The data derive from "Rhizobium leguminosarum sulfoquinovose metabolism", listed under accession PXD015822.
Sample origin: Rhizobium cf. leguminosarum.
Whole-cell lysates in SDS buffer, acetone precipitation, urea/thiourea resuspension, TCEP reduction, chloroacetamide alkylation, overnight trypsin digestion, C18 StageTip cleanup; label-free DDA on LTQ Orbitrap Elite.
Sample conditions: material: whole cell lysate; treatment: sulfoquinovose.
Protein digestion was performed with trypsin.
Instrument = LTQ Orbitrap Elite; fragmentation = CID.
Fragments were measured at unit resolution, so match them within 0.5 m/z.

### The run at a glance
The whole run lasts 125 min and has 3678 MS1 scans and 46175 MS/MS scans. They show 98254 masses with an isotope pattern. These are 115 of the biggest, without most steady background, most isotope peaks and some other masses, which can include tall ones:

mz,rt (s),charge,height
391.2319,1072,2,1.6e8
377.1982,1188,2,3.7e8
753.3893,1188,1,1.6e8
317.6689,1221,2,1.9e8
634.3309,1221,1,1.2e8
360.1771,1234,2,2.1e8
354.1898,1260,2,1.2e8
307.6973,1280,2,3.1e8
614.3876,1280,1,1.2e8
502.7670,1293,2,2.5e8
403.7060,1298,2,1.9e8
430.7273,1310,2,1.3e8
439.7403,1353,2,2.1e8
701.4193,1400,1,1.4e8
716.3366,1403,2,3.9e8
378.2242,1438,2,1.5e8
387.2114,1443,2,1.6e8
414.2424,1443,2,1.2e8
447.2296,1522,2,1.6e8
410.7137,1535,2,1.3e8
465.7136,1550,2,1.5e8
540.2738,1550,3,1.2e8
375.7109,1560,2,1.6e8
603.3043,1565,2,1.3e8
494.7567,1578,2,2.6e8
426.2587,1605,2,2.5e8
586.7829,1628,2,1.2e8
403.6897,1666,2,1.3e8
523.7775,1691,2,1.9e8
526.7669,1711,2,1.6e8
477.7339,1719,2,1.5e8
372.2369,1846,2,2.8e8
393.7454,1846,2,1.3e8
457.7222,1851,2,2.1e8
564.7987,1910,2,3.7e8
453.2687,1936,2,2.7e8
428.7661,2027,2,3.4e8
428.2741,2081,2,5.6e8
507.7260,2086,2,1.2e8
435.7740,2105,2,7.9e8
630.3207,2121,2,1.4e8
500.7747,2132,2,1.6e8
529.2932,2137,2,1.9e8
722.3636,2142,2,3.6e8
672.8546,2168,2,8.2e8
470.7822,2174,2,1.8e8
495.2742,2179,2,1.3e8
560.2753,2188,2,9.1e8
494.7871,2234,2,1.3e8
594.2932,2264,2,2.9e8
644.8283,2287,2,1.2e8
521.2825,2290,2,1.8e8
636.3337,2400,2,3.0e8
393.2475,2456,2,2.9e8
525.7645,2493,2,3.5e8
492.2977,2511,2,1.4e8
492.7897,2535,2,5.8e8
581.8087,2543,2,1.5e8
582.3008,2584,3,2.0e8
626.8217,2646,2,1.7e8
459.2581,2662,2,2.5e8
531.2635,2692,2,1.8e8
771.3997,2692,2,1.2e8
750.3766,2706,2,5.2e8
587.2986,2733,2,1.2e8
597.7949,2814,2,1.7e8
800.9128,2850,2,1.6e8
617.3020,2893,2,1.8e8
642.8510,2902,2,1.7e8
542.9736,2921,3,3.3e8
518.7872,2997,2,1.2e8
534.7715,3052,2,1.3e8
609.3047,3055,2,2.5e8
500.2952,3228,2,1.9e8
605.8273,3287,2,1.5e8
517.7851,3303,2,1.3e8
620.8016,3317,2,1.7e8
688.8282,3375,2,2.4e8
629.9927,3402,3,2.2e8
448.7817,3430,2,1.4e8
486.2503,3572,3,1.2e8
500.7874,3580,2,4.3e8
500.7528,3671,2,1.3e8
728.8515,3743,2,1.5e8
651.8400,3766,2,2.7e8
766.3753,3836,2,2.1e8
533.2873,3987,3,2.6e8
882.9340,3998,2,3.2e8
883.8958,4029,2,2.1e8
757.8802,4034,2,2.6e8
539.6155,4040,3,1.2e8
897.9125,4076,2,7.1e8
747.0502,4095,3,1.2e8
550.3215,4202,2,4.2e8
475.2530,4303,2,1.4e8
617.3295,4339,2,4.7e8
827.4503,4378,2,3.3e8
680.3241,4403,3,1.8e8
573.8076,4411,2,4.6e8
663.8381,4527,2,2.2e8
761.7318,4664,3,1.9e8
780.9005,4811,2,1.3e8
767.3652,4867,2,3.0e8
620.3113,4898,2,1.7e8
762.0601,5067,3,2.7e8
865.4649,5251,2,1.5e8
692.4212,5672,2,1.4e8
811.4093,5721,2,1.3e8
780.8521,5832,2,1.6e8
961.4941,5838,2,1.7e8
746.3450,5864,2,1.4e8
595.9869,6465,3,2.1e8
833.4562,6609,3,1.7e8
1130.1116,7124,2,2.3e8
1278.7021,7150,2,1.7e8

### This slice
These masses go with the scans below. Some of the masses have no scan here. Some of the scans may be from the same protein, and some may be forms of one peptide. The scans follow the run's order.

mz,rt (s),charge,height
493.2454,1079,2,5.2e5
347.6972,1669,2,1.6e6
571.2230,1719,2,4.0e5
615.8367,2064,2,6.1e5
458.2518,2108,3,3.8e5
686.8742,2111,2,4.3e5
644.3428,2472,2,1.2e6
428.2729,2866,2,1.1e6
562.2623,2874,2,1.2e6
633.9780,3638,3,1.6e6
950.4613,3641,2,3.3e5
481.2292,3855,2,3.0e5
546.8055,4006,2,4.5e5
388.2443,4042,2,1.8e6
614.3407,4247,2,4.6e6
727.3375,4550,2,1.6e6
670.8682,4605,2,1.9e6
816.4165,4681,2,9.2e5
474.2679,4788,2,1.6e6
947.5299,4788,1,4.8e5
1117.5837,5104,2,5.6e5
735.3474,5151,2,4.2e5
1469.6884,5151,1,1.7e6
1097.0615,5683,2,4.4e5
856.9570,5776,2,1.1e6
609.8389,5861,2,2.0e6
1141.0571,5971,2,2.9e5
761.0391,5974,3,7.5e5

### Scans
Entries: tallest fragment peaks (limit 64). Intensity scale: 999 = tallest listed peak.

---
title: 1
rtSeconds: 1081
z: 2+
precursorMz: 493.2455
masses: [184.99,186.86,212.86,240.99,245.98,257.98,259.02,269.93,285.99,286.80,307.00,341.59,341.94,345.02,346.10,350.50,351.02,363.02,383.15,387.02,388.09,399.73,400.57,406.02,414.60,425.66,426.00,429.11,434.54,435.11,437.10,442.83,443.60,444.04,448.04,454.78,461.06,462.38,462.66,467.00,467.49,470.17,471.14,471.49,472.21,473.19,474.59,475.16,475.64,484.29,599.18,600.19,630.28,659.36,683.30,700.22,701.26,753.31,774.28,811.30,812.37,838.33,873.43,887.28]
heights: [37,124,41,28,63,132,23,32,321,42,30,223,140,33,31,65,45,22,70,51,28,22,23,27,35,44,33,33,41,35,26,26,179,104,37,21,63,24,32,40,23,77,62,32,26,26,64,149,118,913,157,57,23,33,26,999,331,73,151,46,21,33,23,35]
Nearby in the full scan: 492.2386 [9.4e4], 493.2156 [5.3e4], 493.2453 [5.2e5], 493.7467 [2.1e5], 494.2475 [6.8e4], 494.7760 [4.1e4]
Call: VWTESHAR (99%)
Protein: Penicillin-insensitive murein endopeptidase (mepA, A0A179BSA4, Rhizobium leguminosarum)
Fragment assignments: 245.98 (y2), 383.15 (y3), 470.17 (y4), 599.18 (y5), 700.22 (y6), 443.60 (y7++), 285.99 (b2), 387.02 (b3), 811.30 (b7), 341.59 (y6-H2O++), 257.98 (a2), 484.29 (parent-H2O++), 600.19 (y5 iso1), 701.26 (y6 iso1), 812.37 (b7 iso1)

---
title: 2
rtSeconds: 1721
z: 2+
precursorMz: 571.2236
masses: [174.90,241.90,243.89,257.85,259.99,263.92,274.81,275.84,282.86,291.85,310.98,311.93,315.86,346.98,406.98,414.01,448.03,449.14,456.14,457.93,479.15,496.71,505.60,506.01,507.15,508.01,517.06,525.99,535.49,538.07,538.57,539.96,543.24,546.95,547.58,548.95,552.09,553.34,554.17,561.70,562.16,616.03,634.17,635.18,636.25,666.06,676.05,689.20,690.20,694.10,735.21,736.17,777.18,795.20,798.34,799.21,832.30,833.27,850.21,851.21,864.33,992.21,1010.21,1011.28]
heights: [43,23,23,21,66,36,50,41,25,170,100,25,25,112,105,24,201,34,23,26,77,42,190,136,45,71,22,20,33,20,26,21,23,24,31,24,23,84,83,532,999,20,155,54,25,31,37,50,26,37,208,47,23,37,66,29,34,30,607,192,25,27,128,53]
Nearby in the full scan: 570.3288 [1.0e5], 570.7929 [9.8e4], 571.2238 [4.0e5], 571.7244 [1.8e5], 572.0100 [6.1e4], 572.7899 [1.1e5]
Call: MC[+57.0215]DTWTGDR (99%)
Protein: Penicillin-insensitive murein endopeptidase (mepA, A0A179BSA4, Rhizobium leguminosarum)
Fragment assignments: 174.90 (y1), 346.98 (y3), 448.03 (y4), 634.17 (y5), 735.21 (y6), 850.21 (y7), 1010.21 (y8), 505.60 (y8++), 291.85 (b2), 406.98 (b3), 508.01 (b4), 694.10 (b5), 795.20 (b6), 616.03 (y5-H2O), 832.30 (y7-H2O), 992.21 (y8-H2O), 676.05 (b5-H2O), 777.18 (b6-H2O), 263.92 (a2), 666.06 (a5), 562.16 (parent-H2O++), 449.14 (y4 iso1), 635.18 (y5 iso1), 736.17 (y6 iso1), 851.21 (y7 iso1), 1011.28 (y8 iso1)

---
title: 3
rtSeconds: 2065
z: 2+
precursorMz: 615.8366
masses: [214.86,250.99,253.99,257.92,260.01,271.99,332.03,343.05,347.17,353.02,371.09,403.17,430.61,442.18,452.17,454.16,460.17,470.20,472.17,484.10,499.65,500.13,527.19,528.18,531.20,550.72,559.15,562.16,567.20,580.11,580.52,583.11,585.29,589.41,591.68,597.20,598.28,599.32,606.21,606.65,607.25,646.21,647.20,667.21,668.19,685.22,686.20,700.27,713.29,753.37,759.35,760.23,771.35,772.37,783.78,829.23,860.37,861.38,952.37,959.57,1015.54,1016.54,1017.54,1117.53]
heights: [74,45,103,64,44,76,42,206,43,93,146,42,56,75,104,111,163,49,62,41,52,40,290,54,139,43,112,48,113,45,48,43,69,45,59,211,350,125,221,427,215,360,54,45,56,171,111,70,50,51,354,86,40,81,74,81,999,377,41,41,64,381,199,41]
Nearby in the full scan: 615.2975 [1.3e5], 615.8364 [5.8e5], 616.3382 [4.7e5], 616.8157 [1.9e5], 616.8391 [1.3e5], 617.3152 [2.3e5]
Call: ITGISIDAGANAK (99%)
Protein: TadE-like domain-containing protein (BA011_20730, A0A1B1CGY1, Rhizobium leguminosarum)
Fragment assignments: 332.03 (y3), 403.17 (y4), 460.17 (y5), 531.20 (y6), 646.21 (y7), 759.35 (y8), 959.57 (y10), 1016.54 (y11), 1117.53 (y12), 559.15 (y12++), 271.99 (b3), 472.17 (b5), 585.29 (b6), 700.27 (b7), 771.35 (b8), 442.18 (y5-H2O), 371.09 (y8-H2O++), 253.99 (b3-H2O), 454.16 (b5-H2O), 567.20 (b6-H2O), 753.37 (b8-H2O), 606.65 (parent-H2O++), 647.20 (y7 iso1), 760.23 (y8 iso1), 1017.54 (y11 iso1)

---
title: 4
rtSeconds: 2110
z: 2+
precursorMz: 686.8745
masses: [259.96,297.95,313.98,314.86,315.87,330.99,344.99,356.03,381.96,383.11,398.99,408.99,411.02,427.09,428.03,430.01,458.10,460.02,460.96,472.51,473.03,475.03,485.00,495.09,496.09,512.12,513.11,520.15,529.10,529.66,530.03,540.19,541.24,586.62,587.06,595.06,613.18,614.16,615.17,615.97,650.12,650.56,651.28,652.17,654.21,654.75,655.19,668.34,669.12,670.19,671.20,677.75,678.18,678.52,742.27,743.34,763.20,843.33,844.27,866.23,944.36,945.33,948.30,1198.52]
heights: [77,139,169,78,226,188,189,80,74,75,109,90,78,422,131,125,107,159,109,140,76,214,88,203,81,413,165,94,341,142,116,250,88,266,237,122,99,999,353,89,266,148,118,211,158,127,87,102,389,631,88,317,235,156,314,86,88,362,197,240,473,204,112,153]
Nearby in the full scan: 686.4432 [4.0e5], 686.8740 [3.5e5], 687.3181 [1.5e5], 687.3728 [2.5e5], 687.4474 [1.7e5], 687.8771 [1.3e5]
Call: SLDITTKPLNDR (95%)
Protein: Iron ABC transporter permease (HLI17_24435, A0A7Y2R8L2, Rhizobium laguerreae)
Fragment assignments: 614.16 (y5), 742.27 (y6), 843.33 (y7), 944.36 (y8), 473.03 (y8++), 529.10 (y9++), 315.87 (b3), 1198.52 (b11), 297.95 (b3-H2O), 411.02 (b4-H2O), 512.12 (b5-H2O), 613.18 (b6-H2O), 677.75 (parent-H2O++), 513.11 (b5-H2O iso1), 615.17 (y5 iso1), 743.34 (y6 iso1), 844.27 (y7 iso1), 945.33 (y8 iso1)

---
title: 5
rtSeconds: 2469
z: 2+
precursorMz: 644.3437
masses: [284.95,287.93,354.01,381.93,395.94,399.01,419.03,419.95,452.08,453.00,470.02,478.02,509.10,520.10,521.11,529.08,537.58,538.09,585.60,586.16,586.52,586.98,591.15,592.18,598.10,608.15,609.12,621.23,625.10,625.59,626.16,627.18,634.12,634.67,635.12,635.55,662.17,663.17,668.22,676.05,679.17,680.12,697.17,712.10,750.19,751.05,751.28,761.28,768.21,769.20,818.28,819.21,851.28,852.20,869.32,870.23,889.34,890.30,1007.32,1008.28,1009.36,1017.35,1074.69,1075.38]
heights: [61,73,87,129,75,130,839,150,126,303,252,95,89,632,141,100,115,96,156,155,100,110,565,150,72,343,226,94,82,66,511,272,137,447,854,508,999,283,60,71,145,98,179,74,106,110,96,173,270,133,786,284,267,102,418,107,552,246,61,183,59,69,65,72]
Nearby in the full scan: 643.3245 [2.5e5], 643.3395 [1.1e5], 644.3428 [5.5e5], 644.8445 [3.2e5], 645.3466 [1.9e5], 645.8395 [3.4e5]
Call: GGVGQAGVAATPFR (99%)
Protein: Iron ABC transporter permease (HLI17_24435, A0A7Y2R8L2, Rhizobium laguerreae)
Fragment assignments: 419.03 (y3), 520.10 (y4), 591.15 (y5), 662.17 (y6), 761.28 (y7), 818.28 (y8), 889.34 (y9), 1017.35 (y10), 537.58 (y11++), 399.01 (b5), 470.02 (b6), 626.16 (b8), 697.17 (b9), 768.21 (b10), 869.32 (b11), 381.93 (b5-NH3), 452.08 (b6-H2O), 453.00 (b6-NH3), 608.15 (b8-H2O), 679.17 (b9-H2O), 750.19 (b10-H2O), 851.28 (b11-H2O), 598.10 (a8), 509.10 (b7-H2O or y10++), 635.12 (parent-H2O++), 419.95 (y3 iso1), 521.11 (y4 iso1), 592.18 (y5 iso1), 627.18 (b8 iso1), 663.17 (y6 iso1), 769.20 (b10 iso1), 819.21 (y8 iso1), 852.20 (b11-H2O iso1), 870.23 (b11 iso1), 890.30 (y9 iso1)

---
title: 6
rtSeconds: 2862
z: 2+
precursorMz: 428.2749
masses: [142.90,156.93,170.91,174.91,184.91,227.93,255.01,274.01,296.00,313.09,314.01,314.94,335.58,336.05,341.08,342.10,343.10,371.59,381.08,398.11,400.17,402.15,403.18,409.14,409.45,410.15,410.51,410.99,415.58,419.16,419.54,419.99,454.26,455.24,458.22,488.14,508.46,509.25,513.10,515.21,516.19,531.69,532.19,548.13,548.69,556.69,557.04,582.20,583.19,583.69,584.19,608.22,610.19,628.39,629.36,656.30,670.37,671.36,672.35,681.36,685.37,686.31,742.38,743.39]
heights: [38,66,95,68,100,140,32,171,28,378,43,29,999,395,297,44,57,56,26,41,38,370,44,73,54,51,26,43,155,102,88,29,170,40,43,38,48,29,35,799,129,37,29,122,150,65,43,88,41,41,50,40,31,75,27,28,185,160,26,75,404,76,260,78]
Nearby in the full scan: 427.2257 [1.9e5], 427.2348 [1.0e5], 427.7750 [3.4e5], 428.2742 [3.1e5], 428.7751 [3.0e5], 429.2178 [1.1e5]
Call: LGGLLQVR (98%)
Protein: sn-glycerol-3-phosphate-binding periplasmic protein UgpB (A4U53_20250, A0A179BUB4, Rhizobium leguminosarum)
Fragment assignments: 174.91 (y1), 274.01 (y2), 402.15 (y3), 515.21 (y4), 628.39 (y5), 685.37 (y6), 742.38 (y7), 170.91 (b2), 227.93 (b3), 341.08 (b4), 454.26 (b5), 582.20 (b6), 681.36 (b7), 419.16 (parent-H2O++), 403.18 (y3 iso1), 455.24 (b5 iso1), 516.19 (y4 iso1), 583.19 (b6 iso1), 629.36 (y5 iso1), 686.31 (y6 iso1), 743.39 (y7 iso1)

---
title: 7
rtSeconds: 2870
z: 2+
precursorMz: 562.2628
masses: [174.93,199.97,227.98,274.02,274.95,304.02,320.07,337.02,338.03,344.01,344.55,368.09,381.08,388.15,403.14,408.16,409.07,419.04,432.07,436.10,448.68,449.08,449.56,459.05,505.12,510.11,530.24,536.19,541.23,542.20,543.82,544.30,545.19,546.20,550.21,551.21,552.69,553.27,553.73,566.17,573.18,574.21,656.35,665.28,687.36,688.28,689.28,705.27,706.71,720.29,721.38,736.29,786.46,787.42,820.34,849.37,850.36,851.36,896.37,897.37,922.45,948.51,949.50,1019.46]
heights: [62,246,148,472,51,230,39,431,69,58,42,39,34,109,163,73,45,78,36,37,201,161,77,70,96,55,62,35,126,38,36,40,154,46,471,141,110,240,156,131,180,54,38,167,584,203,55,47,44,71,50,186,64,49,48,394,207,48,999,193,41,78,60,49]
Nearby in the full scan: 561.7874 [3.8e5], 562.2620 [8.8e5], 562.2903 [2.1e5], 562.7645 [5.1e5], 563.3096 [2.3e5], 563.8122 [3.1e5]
Call: NIC[+57.0215]AVFDER (99%)
Protein: Transglycosylase SLT domain-containing protein (ELI19_01070, A0ABD7PLJ0, Rhizobium leguminosarum)
Fragment assignments: 174.93 (y1), 304.02 (y2), 419.04 (y3), 566.17 (y4), 665.28 (y5), 736.29 (y6), 896.37 (y7), 448.68 (y7++), 505.12 (y8++), 227.98 (b2), 388.15 (b3), 459.05 (b4), 705.27 (b6), 820.34 (b7), 541.23 (b5-NH3), 687.36 (b6-H2O), 199.97 (a2), 530.24 (a5), 553.27 (parent-H2O++), 542.20 (b5-NH3 iso1), 897.37 (y7 iso1)

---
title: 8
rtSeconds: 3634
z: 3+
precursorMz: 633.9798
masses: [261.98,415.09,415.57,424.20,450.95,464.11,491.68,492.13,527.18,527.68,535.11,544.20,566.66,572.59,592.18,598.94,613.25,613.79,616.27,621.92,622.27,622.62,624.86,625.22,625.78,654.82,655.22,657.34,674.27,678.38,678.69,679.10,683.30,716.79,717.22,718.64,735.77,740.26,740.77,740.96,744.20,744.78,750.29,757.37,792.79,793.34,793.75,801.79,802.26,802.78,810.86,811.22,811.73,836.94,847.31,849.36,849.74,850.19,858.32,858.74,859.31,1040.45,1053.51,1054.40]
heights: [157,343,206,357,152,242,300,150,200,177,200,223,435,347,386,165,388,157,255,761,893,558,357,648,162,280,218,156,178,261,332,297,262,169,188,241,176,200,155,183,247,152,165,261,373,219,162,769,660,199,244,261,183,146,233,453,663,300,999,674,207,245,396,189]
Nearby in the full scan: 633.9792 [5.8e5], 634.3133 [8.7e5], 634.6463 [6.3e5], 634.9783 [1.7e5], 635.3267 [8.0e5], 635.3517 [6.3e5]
Call: ALIDMISTHAPGTGASDSR (99%)
Protein: Pilus assembly protein CpaE (GGI64_001477, A0A7Z0IWX9, Rhizobium leguminosarum)
Fragment assignments: 261.98 (y2), 464.11 (y4), 592.18 (y6), 750.29 (y8), 847.31 (y9), 424.20 (y9++), 622.27 (y13++), 678.69 (y14++), 801.79 (y16++), 858.32 (y17++), 544.20 (b5), 657.34 (b6), 491.68 (b9++), 1053.51 (b10), 654.82 (b13++), 683.30 (b14++), 535.11 (y5 or y16+++), 744.20 (b7 or y15++), 1054.40 (b10 iso1)

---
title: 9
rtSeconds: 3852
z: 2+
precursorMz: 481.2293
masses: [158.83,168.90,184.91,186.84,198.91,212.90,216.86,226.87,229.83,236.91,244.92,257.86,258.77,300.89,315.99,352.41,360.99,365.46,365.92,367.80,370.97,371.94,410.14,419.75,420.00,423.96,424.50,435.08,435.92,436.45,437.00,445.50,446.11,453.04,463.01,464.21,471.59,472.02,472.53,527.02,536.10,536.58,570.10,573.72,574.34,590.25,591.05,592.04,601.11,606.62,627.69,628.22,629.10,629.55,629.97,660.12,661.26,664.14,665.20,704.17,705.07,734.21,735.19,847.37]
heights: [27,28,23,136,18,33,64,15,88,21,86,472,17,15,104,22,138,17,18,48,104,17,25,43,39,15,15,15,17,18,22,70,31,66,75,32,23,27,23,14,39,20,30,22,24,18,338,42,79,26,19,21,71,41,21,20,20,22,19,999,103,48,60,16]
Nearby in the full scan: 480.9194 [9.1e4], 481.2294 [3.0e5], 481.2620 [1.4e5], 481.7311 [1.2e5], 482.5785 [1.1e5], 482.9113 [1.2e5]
Call: AWIDDWR (80%) or other (20%)
Protein: Iron ABC transporter permease (HLI17_24435, A0A7Y2R8L2, Rhizobium laguerreae), if the peptide is right
Fragment assignments: 360.99 (y2), 591.05 (y4), 704.17 (y5), 445.50 (y6++), 257.86 (b2), 370.97 (b3), 601.11 (b5), 229.83 (a2), 472.02 (parent-H2O++), 158.83 (imm(W)), 371.94 (b3 iso1), 592.04 (y4 iso1), 705.07 (y5 iso1)

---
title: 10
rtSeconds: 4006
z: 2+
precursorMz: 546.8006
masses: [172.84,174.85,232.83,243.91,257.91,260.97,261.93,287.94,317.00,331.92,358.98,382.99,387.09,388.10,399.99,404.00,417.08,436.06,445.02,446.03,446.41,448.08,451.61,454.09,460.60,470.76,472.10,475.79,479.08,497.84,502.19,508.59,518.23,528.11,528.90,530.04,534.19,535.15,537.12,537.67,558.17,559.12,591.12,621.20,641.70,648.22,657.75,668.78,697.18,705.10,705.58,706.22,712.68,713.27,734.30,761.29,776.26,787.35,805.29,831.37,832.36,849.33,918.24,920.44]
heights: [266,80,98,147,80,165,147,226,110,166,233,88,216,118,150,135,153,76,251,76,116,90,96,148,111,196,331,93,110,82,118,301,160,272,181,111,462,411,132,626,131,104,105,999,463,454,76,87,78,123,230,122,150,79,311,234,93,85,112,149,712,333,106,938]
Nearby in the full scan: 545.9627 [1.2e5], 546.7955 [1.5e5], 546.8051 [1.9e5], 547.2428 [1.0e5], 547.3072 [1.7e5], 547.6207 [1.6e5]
Call: TAADLSFVIR (85%) or other (15%)
Fragment assignments: 174.85 (y1), 287.94 (y2), 387.09 (y3), 534.19 (y4), 621.20 (y5), 734.30 (y6), 849.33 (y7), 920.44 (y8), 460.60 (y8++), 172.84 (b2), 243.91 (b3), 358.98 (b4), 472.10 (b5), 805.29 (b8), 831.37 (y7-H2O), 454.09 (b5-H2O), 537.67 (parent-H2O++)

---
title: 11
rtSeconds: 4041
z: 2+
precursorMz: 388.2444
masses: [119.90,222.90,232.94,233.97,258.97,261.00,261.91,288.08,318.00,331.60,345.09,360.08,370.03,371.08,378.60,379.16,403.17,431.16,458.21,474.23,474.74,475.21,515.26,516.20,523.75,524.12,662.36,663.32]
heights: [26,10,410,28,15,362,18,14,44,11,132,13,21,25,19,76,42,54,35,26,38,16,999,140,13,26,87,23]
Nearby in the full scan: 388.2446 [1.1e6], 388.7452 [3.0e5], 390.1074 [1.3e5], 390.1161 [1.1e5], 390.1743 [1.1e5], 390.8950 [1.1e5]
Call: LFGLGLR (95%)
Protein: Pilus assembly protein CpaE (GGI64_001477, A0A7Z0IWX9, Rhizobium leguminosarum)
Fragment assignments: 288.08 (y2), 345.09 (y3), 458.21 (y4), 515.26 (y5), 662.36 (y6), 261.00 (b2), 318.00 (b3), 431.16 (b4), 232.94 (a2), 403.17 (a4), 379.16 (parent-H2O++), 119.90 (imm(F)), 516.20 (y5 iso1), 663.32 (y6 iso1)

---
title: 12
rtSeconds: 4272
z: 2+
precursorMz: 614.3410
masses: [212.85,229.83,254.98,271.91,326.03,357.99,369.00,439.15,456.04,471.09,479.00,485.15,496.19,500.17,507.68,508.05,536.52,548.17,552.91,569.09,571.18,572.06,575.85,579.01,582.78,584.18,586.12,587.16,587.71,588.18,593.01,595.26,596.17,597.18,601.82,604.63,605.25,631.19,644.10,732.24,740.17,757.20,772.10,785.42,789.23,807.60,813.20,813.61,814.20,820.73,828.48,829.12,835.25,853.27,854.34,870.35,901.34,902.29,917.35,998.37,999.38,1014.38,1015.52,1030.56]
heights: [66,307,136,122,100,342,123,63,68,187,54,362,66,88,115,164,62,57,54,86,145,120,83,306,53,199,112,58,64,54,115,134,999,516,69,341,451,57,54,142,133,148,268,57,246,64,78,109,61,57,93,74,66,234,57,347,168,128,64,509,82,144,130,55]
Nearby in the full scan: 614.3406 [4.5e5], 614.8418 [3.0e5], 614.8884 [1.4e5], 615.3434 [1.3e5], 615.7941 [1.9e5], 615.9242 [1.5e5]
Call: unassigned

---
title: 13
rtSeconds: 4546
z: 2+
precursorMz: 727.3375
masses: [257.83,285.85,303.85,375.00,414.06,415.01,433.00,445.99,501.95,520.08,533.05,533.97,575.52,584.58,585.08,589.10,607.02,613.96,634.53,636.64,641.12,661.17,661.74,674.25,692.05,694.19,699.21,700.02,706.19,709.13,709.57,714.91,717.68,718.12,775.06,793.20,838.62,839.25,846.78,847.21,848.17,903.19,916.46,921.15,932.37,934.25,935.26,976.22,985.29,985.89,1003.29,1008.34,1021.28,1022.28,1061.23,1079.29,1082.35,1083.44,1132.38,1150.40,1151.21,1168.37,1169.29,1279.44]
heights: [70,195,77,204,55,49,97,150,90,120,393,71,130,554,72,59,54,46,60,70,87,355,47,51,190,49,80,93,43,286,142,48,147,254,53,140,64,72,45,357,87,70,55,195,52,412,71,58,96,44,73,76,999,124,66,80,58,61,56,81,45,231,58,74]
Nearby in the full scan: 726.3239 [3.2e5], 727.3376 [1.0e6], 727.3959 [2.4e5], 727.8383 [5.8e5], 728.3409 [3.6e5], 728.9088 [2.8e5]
Call: DGLFSSWQSAAER (50%) or DGIFSSWQSAAER (50%)
Mass alone cannot separate the I and L versions.
Protein: Transglycosylase SLT domain-containing protein (ELI19_01070, A0ABD7PLJ0, Rhizobium leguminosarum)
Fragment assignments for the leading candidate: 303.85 (y2), 375.00 (y3), 445.99 (y4), 533.05 (y5), 661.17 (y6), 847.21 (y7), 934.25 (y8), 1021.28 (y9), 1168.37 (y10), 584.58 (y10++), 641.12 (y11++), 285.85 (b3), 433.00 (b4), 520.08 (b5), 607.02 (b6), 793.20 (b7), 921.15 (b8), 1008.34 (b9), 1079.29 (b10), 1150.40 (b11), 1279.44 (b12), 1003.29 (y9-H2O), 501.95 (b5-H2O), 589.10 (b6-H2O), 775.06 (b7-H2O), 903.19 (b8-H2O), 1061.23 (b10-H2O), 1132.38 (b11-H2O), 718.12 (parent-H2O++), 533.97 (y5 iso1), 848.17 (y7 iso1), 935.26 (y8 iso1), 1022.28 (y9 iso1), 1151.21 (b11 iso1), 1169.29 (y10 iso1)

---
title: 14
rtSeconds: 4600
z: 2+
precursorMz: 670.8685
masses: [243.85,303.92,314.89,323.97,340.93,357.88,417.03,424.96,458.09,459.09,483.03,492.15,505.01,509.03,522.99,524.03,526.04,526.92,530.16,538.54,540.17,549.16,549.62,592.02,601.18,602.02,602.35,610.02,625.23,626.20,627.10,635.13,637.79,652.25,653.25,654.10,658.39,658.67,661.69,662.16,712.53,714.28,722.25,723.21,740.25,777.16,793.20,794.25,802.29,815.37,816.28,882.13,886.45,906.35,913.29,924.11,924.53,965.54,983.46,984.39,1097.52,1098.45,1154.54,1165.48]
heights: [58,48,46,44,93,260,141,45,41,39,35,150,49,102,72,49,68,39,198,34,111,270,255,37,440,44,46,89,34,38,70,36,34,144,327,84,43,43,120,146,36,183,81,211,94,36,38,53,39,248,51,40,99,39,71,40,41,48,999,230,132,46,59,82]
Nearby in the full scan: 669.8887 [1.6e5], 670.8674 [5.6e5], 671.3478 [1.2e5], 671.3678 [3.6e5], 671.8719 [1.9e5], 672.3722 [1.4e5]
Call: WGNPATIALLER (99%)
Protein: Penicillin-insensitive murein endopeptidase (mepA, A0A179BSA4, Rhizobium leguminosarum)
Fragment assignments: 303.92 (y2), 417.03 (y3), 530.16 (y4), 601.18 (y5), 714.28 (y6), 815.37 (y7), 886.45 (y8), 983.46 (y9), 492.15 (y9++), 1097.52 (y10), 549.16 (y10++), 1154.54 (y11), 243.85 (b2), 526.04 (b5), 627.10 (b6), 740.25 (b7), 965.54 (y9-H2O), 540.17 (y10-H2O++), 340.93 (b3-NH3), 509.03 (b5-NH3), 722.25 (b7-H2O), 723.21 (b7-NH3), 793.20 (b8-H2O), 794.25 (b8-NH3), 906.35 (b9-H2O), 357.88 (b3 or y6++), 661.69 (parent-H2O++), 602.02 (y5 iso1), 816.28 (y7 iso1), 984.39 (y9 iso1), 1098.45 (y10 iso1)

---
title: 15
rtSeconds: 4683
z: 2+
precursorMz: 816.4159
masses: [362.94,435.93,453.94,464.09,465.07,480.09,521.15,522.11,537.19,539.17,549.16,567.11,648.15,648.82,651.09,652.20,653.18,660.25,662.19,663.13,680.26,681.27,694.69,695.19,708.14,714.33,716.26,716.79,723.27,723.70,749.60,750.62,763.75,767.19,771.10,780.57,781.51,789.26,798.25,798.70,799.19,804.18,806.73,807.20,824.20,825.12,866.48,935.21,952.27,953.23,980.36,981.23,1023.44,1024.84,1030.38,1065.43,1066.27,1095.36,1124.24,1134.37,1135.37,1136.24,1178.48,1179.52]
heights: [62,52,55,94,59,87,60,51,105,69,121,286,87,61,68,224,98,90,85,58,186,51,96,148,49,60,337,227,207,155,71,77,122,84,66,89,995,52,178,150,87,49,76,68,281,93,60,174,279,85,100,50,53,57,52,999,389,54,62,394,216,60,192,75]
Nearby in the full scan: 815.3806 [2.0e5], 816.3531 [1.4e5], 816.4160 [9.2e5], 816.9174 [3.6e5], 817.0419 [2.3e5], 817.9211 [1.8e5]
Call: ADGPLILQGDN[+0.9840]GFSVK (98%)
Protein: Iron ABC transporter permease (HLI17_24435, A0A7Y2R8L2, Rhizobium laguerreae)
Fragment assignments: 480.09 (y4), 537.19 (y5), 652.20 (y6), 767.19 (y7), 824.20 (y8), 952.27 (y9), 1065.43 (y10), 1178.48 (y11), 694.69 (y13++), 723.27 (y14++), 567.11 (b6), 680.26 (b7), 980.36 (b10), 1095.36 (b11), 549.16 (b6-H2O), 662.19 (b7-H2O), 1134.37 (b12-H2O), 539.17 (a6), 653.18 (y6 iso1), 681.27 (b7 iso1), 825.12 (y8 iso1), 953.23 (y9 iso1), 981.23 (b10 iso1), 1066.27 (y10 iso1), 1179.52 (y11 iso1)

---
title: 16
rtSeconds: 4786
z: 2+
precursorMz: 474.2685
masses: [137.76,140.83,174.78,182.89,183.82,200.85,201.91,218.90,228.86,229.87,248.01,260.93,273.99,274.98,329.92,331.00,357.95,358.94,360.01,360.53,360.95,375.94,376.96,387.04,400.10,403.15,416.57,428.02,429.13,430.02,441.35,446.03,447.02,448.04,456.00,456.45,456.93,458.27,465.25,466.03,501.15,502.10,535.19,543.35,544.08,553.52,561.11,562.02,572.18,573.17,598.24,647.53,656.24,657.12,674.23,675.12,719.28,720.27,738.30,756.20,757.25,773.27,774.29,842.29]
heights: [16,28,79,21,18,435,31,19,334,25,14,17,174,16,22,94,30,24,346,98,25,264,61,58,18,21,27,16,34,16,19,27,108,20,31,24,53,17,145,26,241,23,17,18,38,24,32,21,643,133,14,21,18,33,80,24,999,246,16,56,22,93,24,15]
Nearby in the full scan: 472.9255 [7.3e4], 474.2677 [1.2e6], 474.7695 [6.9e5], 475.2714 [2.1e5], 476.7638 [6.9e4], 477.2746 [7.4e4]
Call: DLFANLVR (99%)
Protein: Pilus assembly protein CpaE (GGI64_001477, A0A7Z0IWX9, Rhizobium leguminosarum)
Fragment assignments: 273.99 (y2), 387.04 (y3), 501.15 (y4), 572.18 (y5), 719.28 (y6), 360.01 (y6++), 416.57 (y7++), 228.86 (b2), 375.94 (b3), 447.02 (b4), 561.11 (b5), 674.23 (b6), 773.27 (b7), 357.95 (b3-H2O), 429.13 (b4-H2O), 544.08 (b5-NH3), 657.12 (b6-NH3), 756.20 (b7-NH3), 200.85 (a2), 465.25 (parent-H2O++), 376.96 (b3 iso1), 448.04 (b4 iso1), 502.10 (y4 iso1), 573.17 (y5 iso1), 675.12 (b6 iso1), 720.27 (y6 iso1), 757.25 (b7-NH3 iso1), 774.29 (b7 iso1)

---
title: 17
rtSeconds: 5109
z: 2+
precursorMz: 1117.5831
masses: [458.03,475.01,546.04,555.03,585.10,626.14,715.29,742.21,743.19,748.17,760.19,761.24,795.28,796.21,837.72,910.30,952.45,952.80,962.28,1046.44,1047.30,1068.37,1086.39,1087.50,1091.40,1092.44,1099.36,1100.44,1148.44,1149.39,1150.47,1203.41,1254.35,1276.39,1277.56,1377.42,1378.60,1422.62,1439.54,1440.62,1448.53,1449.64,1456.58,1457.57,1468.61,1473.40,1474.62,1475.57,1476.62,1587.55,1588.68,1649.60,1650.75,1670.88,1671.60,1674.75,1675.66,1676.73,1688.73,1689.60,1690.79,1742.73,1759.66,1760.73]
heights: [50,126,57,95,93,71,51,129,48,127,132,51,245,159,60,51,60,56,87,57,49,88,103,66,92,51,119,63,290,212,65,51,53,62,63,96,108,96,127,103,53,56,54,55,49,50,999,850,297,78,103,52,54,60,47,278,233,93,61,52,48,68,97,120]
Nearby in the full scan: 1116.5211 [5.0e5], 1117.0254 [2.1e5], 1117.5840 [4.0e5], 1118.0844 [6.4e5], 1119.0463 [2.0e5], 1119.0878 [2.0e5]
Call: GQFGAVSLPTQGPAQPIGFYAK (90%)
Protein: Penicillin-insensitive murein endopeptidase (mepA, A0A179BSA4, Rhizobium leguminosarum)
Fragment assignments: 585.10 (y5), 795.28 (y7), 1091.40 (y10), 1148.44 (y11), 1276.39 (y12), 1377.42 (y13), 1474.62 (y14), 1587.55 (y15), 1674.75 (y16), 837.72 (y16++), 760.19 (b8), 1086.39 (b11), 1439.54 (b15), 1649.60 (b17), 1456.58 (y14-H2O), 1457.57 (y14-NH3), 742.21 (b8-H2O), 1068.37 (b11-H2O), 1422.62 (b15-NH3), 1688.73 (b18-H2O), 761.24 (b8 iso1), 796.21 (y7 iso1), 1087.50 (b11 iso1), 1092.44 (y10 iso1), 1149.39 (y11 iso1), 1277.56 (y12 iso1), 1440.62 (b15 iso1), 1475.57 (y14 iso1), 1650.75 (b17 iso1), 1675.66 (y16 iso1), 1689.60 (b18-H2O iso1)

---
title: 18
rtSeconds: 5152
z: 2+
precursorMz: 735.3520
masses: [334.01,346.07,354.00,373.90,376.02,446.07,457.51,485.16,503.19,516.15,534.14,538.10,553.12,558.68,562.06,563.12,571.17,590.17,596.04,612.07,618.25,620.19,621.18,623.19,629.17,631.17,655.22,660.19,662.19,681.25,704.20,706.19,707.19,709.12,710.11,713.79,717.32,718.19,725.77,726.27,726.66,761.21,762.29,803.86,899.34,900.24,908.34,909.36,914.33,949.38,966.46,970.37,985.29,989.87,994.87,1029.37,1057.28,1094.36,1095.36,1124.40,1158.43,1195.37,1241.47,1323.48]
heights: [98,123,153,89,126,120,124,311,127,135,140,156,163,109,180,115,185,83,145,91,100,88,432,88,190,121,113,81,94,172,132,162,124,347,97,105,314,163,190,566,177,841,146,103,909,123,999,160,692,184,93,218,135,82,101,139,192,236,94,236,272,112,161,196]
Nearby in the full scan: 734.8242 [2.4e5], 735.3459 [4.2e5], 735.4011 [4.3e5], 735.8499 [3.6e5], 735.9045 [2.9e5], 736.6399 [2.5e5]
Call: IDFWFGNSGDIAK (90%)
Protein: sn-glycerol-3-phosphate-binding periplasmic protein UgpB (A4U53_20250, A0A179BUB4, Rhizobium leguminosarum)
Fragment assignments: 446.07 (y4), 503.19 (y5), 590.17 (y6), 704.20 (y7), 761.21 (y8), 908.34 (y9), 1094.36 (y10), 1241.47 (y11), 621.18 (y11++), 376.02 (b3), 562.06 (b4), 709.12 (b5), 1323.48 (b12), 485.16 (y5-H2O), 534.14 (a4), 681.25 (a5), 726.27 (parent-H2O++), 710.11 (b5 iso1), 762.29 (y8 iso1), 909.36 (y9 iso1), 1095.36 (y10 iso1)

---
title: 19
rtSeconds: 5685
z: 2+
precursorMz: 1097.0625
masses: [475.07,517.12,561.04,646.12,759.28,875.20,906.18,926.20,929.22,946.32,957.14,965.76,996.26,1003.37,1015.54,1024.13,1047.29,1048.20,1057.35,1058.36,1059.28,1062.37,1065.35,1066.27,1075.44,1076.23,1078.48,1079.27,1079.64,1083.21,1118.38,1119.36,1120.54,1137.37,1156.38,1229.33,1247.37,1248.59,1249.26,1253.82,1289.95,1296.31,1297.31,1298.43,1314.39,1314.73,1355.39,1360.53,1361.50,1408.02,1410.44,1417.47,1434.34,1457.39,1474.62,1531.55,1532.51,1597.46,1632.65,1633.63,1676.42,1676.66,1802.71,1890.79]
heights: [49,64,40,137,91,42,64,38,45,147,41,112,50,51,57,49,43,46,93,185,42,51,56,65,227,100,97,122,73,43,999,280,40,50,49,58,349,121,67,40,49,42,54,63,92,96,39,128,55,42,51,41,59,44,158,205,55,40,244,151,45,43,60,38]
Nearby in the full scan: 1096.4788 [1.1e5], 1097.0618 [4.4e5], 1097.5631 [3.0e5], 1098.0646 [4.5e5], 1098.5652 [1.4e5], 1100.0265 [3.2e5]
Call: VYQGITGNLEPDFIETLQR (50%) or VYQGITGNIEPDFIETLQR (50%)
Mass alone cannot separate the I and L versions.
Protein: Thymidylate kinase (tmk, A0AAX2QU33, Rhizobium laguerreae)
Fragment assignments for the leading candidate: 517.12 (y4), 646.12 (y5), 759.28 (y6), 1118.38 (y9), 1247.37 (y10), 1360.53 (y11), 1474.62 (y12), 1531.55 (y13), 1632.65 (y14), 1802.71 (y16), 965.76 (y17++), 561.04 (b5), 946.32 (b9), 1075.44 (b10), 1676.66 (b15), 1890.79 (b17), 1003.37 (y8-H2O), 929.22 (b9-NH3), 1057.35 (b10-H2O), 1058.36 (b10-NH3), 1417.47 (b13-NH3), 1059.28 (b10-NH3 iso1), 1119.36 (y9 iso1), 1361.50 (y11 iso1), 1532.51 (y13 iso1), 1633.63 (y14 iso1)

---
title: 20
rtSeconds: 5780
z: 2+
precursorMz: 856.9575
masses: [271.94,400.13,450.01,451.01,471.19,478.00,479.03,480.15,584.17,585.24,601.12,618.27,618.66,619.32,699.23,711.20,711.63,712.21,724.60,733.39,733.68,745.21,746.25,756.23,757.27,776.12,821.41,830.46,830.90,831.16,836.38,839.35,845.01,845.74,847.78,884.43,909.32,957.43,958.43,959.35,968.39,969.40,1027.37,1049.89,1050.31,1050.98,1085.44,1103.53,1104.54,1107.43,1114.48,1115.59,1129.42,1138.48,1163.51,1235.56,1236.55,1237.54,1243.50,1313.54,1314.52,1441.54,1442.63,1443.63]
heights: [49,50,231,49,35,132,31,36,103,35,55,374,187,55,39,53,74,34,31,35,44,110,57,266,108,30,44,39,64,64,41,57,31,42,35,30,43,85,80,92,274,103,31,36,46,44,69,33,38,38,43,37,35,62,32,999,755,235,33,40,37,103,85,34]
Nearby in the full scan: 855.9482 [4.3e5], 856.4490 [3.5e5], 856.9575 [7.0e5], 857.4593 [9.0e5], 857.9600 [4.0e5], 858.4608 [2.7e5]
Call: YAGWPGILVGDIAQPR (80%) or YAGWPGLLVGDIAQPR (20%)
Mass alone cannot separate the I and L versions.
Protein: Penicillin-insensitive murein endopeptidase (mepA, A0A179BSA4, Rhizobium leguminosarum)
Fragment assignments for the leading candidate: 271.94 (y2), 400.13 (y3), 471.19 (y4), 584.17 (y5), 699.23 (y6), 756.23 (y7), 968.39 (y9), 1138.48 (y11), 1235.56 (y12), 618.27 (y12++), 711.20 (y13++), 478.00 (b4), 745.21 (b7), 957.43 (b9), 1129.42 (b11), 1313.54 (b13), 1441.54 (b14), 450.01 (a4), 847.78 (parent-H2O++), 479.03 (b4 iso1), 585.24 (y5 iso1), 746.25 (b7 iso1), 757.27 (y7 iso1), 969.40 (y9 iso1), 1236.55 (y12 iso1), 1314.52 (b13 iso1), 1442.63 (b14 iso1)

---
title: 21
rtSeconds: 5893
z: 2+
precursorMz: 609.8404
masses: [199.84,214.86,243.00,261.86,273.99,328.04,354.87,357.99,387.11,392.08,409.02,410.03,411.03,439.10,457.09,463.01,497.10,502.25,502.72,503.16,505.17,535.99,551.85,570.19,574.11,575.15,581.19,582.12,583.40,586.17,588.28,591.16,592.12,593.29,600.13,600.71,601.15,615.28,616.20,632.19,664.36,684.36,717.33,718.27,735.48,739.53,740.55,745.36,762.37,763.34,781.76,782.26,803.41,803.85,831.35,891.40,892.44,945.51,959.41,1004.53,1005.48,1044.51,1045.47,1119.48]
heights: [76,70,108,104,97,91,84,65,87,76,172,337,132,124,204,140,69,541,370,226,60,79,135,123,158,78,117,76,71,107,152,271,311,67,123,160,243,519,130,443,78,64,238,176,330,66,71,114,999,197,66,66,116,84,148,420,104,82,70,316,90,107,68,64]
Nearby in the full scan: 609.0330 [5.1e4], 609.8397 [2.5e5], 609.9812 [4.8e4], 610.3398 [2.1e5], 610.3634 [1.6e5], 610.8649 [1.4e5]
Call: VDLEFIDLVR (99%)
Protein: Pilus assembly protein CpaE (GGI64_001477, A0A7Z0IWX9, Rhizobium leguminosarum)
Fragment assignments: 273.99 (y2), 387.11 (y3), 502.25 (y4), 615.28 (y5), 762.37 (y6), 891.40 (y7), 1004.53 (y8), 502.72 (y8++), 1119.48 (y9), 328.04 (b3), 457.09 (b4), 717.33 (b6), 945.51 (b8), 1044.51 (b9), 745.36 (y6-NH3), 439.10 (b4-H2O), 586.17 (b5-H2O), 600.71 (parent-H2O++), 616.20 (y5 iso1), 763.34 (y6 iso1), 892.44 (y7 iso1), 1005.48 (y8 iso1), 1045.47 (b9 iso1)

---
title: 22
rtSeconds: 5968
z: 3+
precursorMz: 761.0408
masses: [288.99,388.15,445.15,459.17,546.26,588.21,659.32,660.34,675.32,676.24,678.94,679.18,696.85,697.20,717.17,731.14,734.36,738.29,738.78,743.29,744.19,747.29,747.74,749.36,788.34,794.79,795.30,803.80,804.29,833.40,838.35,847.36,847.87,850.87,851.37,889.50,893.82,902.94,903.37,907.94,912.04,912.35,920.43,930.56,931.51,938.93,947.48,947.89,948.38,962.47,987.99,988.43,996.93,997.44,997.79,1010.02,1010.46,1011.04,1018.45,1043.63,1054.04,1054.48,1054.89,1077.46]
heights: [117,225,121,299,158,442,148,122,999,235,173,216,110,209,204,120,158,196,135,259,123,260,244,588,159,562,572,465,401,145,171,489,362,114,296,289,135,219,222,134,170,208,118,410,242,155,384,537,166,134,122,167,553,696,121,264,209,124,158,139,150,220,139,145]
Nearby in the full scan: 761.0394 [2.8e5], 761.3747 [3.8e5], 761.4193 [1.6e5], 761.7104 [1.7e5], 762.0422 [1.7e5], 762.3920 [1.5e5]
Call: EIPTHVIGDDWETLSEAVNR (99%)
Protein: Pilus assembly protein CpaE (GGI64_001477, A0A7Z0IWX9, Rhizobium leguminosarum)
Fragment assignments: 288.99 (y2), 388.15 (y3), 459.17 (y4), 588.21 (y5), 675.32 (y6), 788.34 (y7), 889.50 (y8), 445.15 (y8++), 1018.45 (y9), 962.47 (b9), 1077.46 (b10), 697.20 (b12++), 747.29 (b13++), 803.80 (b14++), 847.87 (b15++), 947.89 (b17++), 997.44 (b18++), 1054.48 (b19++), 659.32 (b6-H2O), 838.35 (b15-H2O++), 912.04 (b16++ or y16-H2O++), 676.24 (y6 iso1)

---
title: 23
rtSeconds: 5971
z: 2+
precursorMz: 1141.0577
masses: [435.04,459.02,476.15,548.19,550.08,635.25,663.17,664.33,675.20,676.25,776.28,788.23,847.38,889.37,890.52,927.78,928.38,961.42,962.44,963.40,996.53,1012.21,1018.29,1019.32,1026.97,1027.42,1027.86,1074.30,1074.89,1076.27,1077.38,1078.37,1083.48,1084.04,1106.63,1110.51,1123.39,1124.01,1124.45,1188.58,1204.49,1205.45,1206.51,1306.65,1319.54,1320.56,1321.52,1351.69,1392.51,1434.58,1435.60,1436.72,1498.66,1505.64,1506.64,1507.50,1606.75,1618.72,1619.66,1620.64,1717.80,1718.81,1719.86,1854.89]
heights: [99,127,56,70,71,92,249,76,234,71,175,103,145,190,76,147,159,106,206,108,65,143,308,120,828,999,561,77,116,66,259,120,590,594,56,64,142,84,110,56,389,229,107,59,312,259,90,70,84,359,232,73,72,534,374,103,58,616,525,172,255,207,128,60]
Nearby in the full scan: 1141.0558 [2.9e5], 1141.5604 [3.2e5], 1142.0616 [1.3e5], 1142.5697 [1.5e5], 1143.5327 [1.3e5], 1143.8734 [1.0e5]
Same neutral mass as scan 22, in a different charge state and at about the same time. Recurring here: that scan's b9, b10, y6, y7, y8 and y9.
Call: EIPTHVIGDDWETLSEAVNR (98%)
Protein: Pilus assembly protein CpaE (GGI64_001477, A0A7Z0IWX9, Rhizobium leguminosarum)
Fragment assignments: 675.20 (y6), 788.23 (y7), 889.37 (y8), 1018.29 (y9), 1204.49 (y10), 1319.54 (y11), 1434.58 (y12), 847.38 (b8), 962.44 (b9), 1077.38 (b10), 1392.51 (b12), 1606.75 (b14), 550.08 (a5), 676.25 (y6 iso1), 890.52 (y8 iso1), 963.40 (b9 iso1), 1019.32 (y9 iso1), 1078.37 (b10 iso1), 1205.45 (y10 iso1), 1320.56 (y11 iso1), 1435.60 (y12 iso1)

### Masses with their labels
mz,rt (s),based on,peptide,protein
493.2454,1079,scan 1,VWTESHAR,mepA
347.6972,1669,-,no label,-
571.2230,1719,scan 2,MC[+57.0215]DTWTGDR,mepA
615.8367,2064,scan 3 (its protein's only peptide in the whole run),ITGISIDAGANAK,TadE-like domain-containing protein (A0A1B1CGY1) (rests on one peptide)
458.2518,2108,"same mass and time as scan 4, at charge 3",SLDITTKPLNDR,Iron ABC transporter permease (A0A7Y2R8L2)
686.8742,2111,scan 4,SLDITTKPLNDR,Iron ABC transporter permease (A0A7Y2R8L2)
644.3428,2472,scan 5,GGVGQAGVAATPFR,Iron ABC transporter permease (A0A7Y2R8L2)
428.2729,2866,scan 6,LGGLLQVR,sn-glycerol-3-phosphate-binding periplasmic protein UgpB (A0A179BUB4)
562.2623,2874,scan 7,NIC[+57.0215]AVFDER,Transglycosylase SLT domain-containing protein (A0ABD7PLJ0)
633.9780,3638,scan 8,ALIDMISTHAPGTGASDSR,Pilus assembly protein CpaE (A0A7Z0IWX9)
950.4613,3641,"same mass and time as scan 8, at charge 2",ALIDMISTHAPGTGASDSR,Pilus assembly protein CpaE (A0A7Z0IWX9)
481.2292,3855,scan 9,AWIDDWR (uncertain),"Iron ABC transporter permease (A0A7Y2R8L2), if the peptide is right"
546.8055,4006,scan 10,TAADLSFVIR,-
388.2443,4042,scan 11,LFGLGLR,Pilus assembly protein CpaE (A0A7Z0IWX9)
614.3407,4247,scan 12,no label,-
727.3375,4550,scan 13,DGLFSSWQSAAER (I or L uncertain),Transglycosylase SLT domain-containing protein (A0ABD7PLJ0)
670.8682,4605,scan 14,WGNPATIALLER,mepA
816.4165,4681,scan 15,ADGPLILQGDN[+0.9840]GFSVK,Iron ABC transporter permease (A0A7Y2R8L2)
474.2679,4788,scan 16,DLFANLVR,Pilus assembly protein CpaE (A0A7Z0IWX9)
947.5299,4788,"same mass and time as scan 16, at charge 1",DLFANLVR,Pilus assembly protein CpaE (A0A7Z0IWX9)
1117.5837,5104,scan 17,GQFGAVSLPTQGPAQPIGFYAK,mepA
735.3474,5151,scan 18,IDFWFGNSGDIAK,sn-glycerol-3-phosphate-binding periplasmic protein UgpB (A0A179BUB4)
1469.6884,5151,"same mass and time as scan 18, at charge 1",IDFWFGNSGDIAK,sn-glycerol-3-phosphate-binding periplasmic protein UgpB (A0A179BUB4)
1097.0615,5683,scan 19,VYQGITGNLEPDFIETLQR (I or L uncertain),tmk
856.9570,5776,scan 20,YAGWPGILVGDIAQPR (I or L uncertain),mepA
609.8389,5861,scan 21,VDLEFIDLVR,Pilus assembly protein CpaE (A0A7Z0IWX9)
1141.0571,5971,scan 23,EIPTHVIGDDWETLSEAVNR,Pilus assembly protein CpaE (A0A7Z0IWX9)
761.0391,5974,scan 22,EIPTHVIGDDWETLSEAVNR,Pilus assembly protein CpaE (A0A7Z0IWX9)

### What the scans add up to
- Scans 1, 2, 14, 17 and 20: 5 peptides of Penicillin-insensitive murein endopeptidase (mepA, A0A179BSA4, Rhizobium leguminosarum). These scans cover residues 44-65, 92-103, 111-126, 181-188 and 212-220 of its 358 residues.
- Scans 4, 5 and 15: 3 peptides of Iron ABC transporter permease (HLI17_24435, A0A7Y2R8L2, Rhizobium laguerreae). These scans cover residues 123-136, 175-190 and 314-325 of its 356 residues. Scan 9 may belong here too.
- Scans 6 and 18: 2 peptides of sn-glycerol-3-phosphate-binding periplasmic protein UgpB (A4U53_20250, A0A179BUB4, Rhizobium leguminosarum). These scans cover residues 30-42 and 399-406 of its 451 residues.
- Scans 7 and 13: 2 peptides of Transglycosylase SLT domain-containing protein (ELI19_01070, A0ABD7PLJ0, Rhizobium leguminosarum). These scans cover residues 27-48 of its 193 residues.
- Scans 8, 11, 16, 21, 22 and 23: 5 peptides of Pilus assembly protein CpaE (GGI64_001477, A0A7Z0IWX9, Rhizobium leguminosarum). These scans cover residues 119-137, 206-215, 294-301, 320-326 and 336-355 of its 380 residues.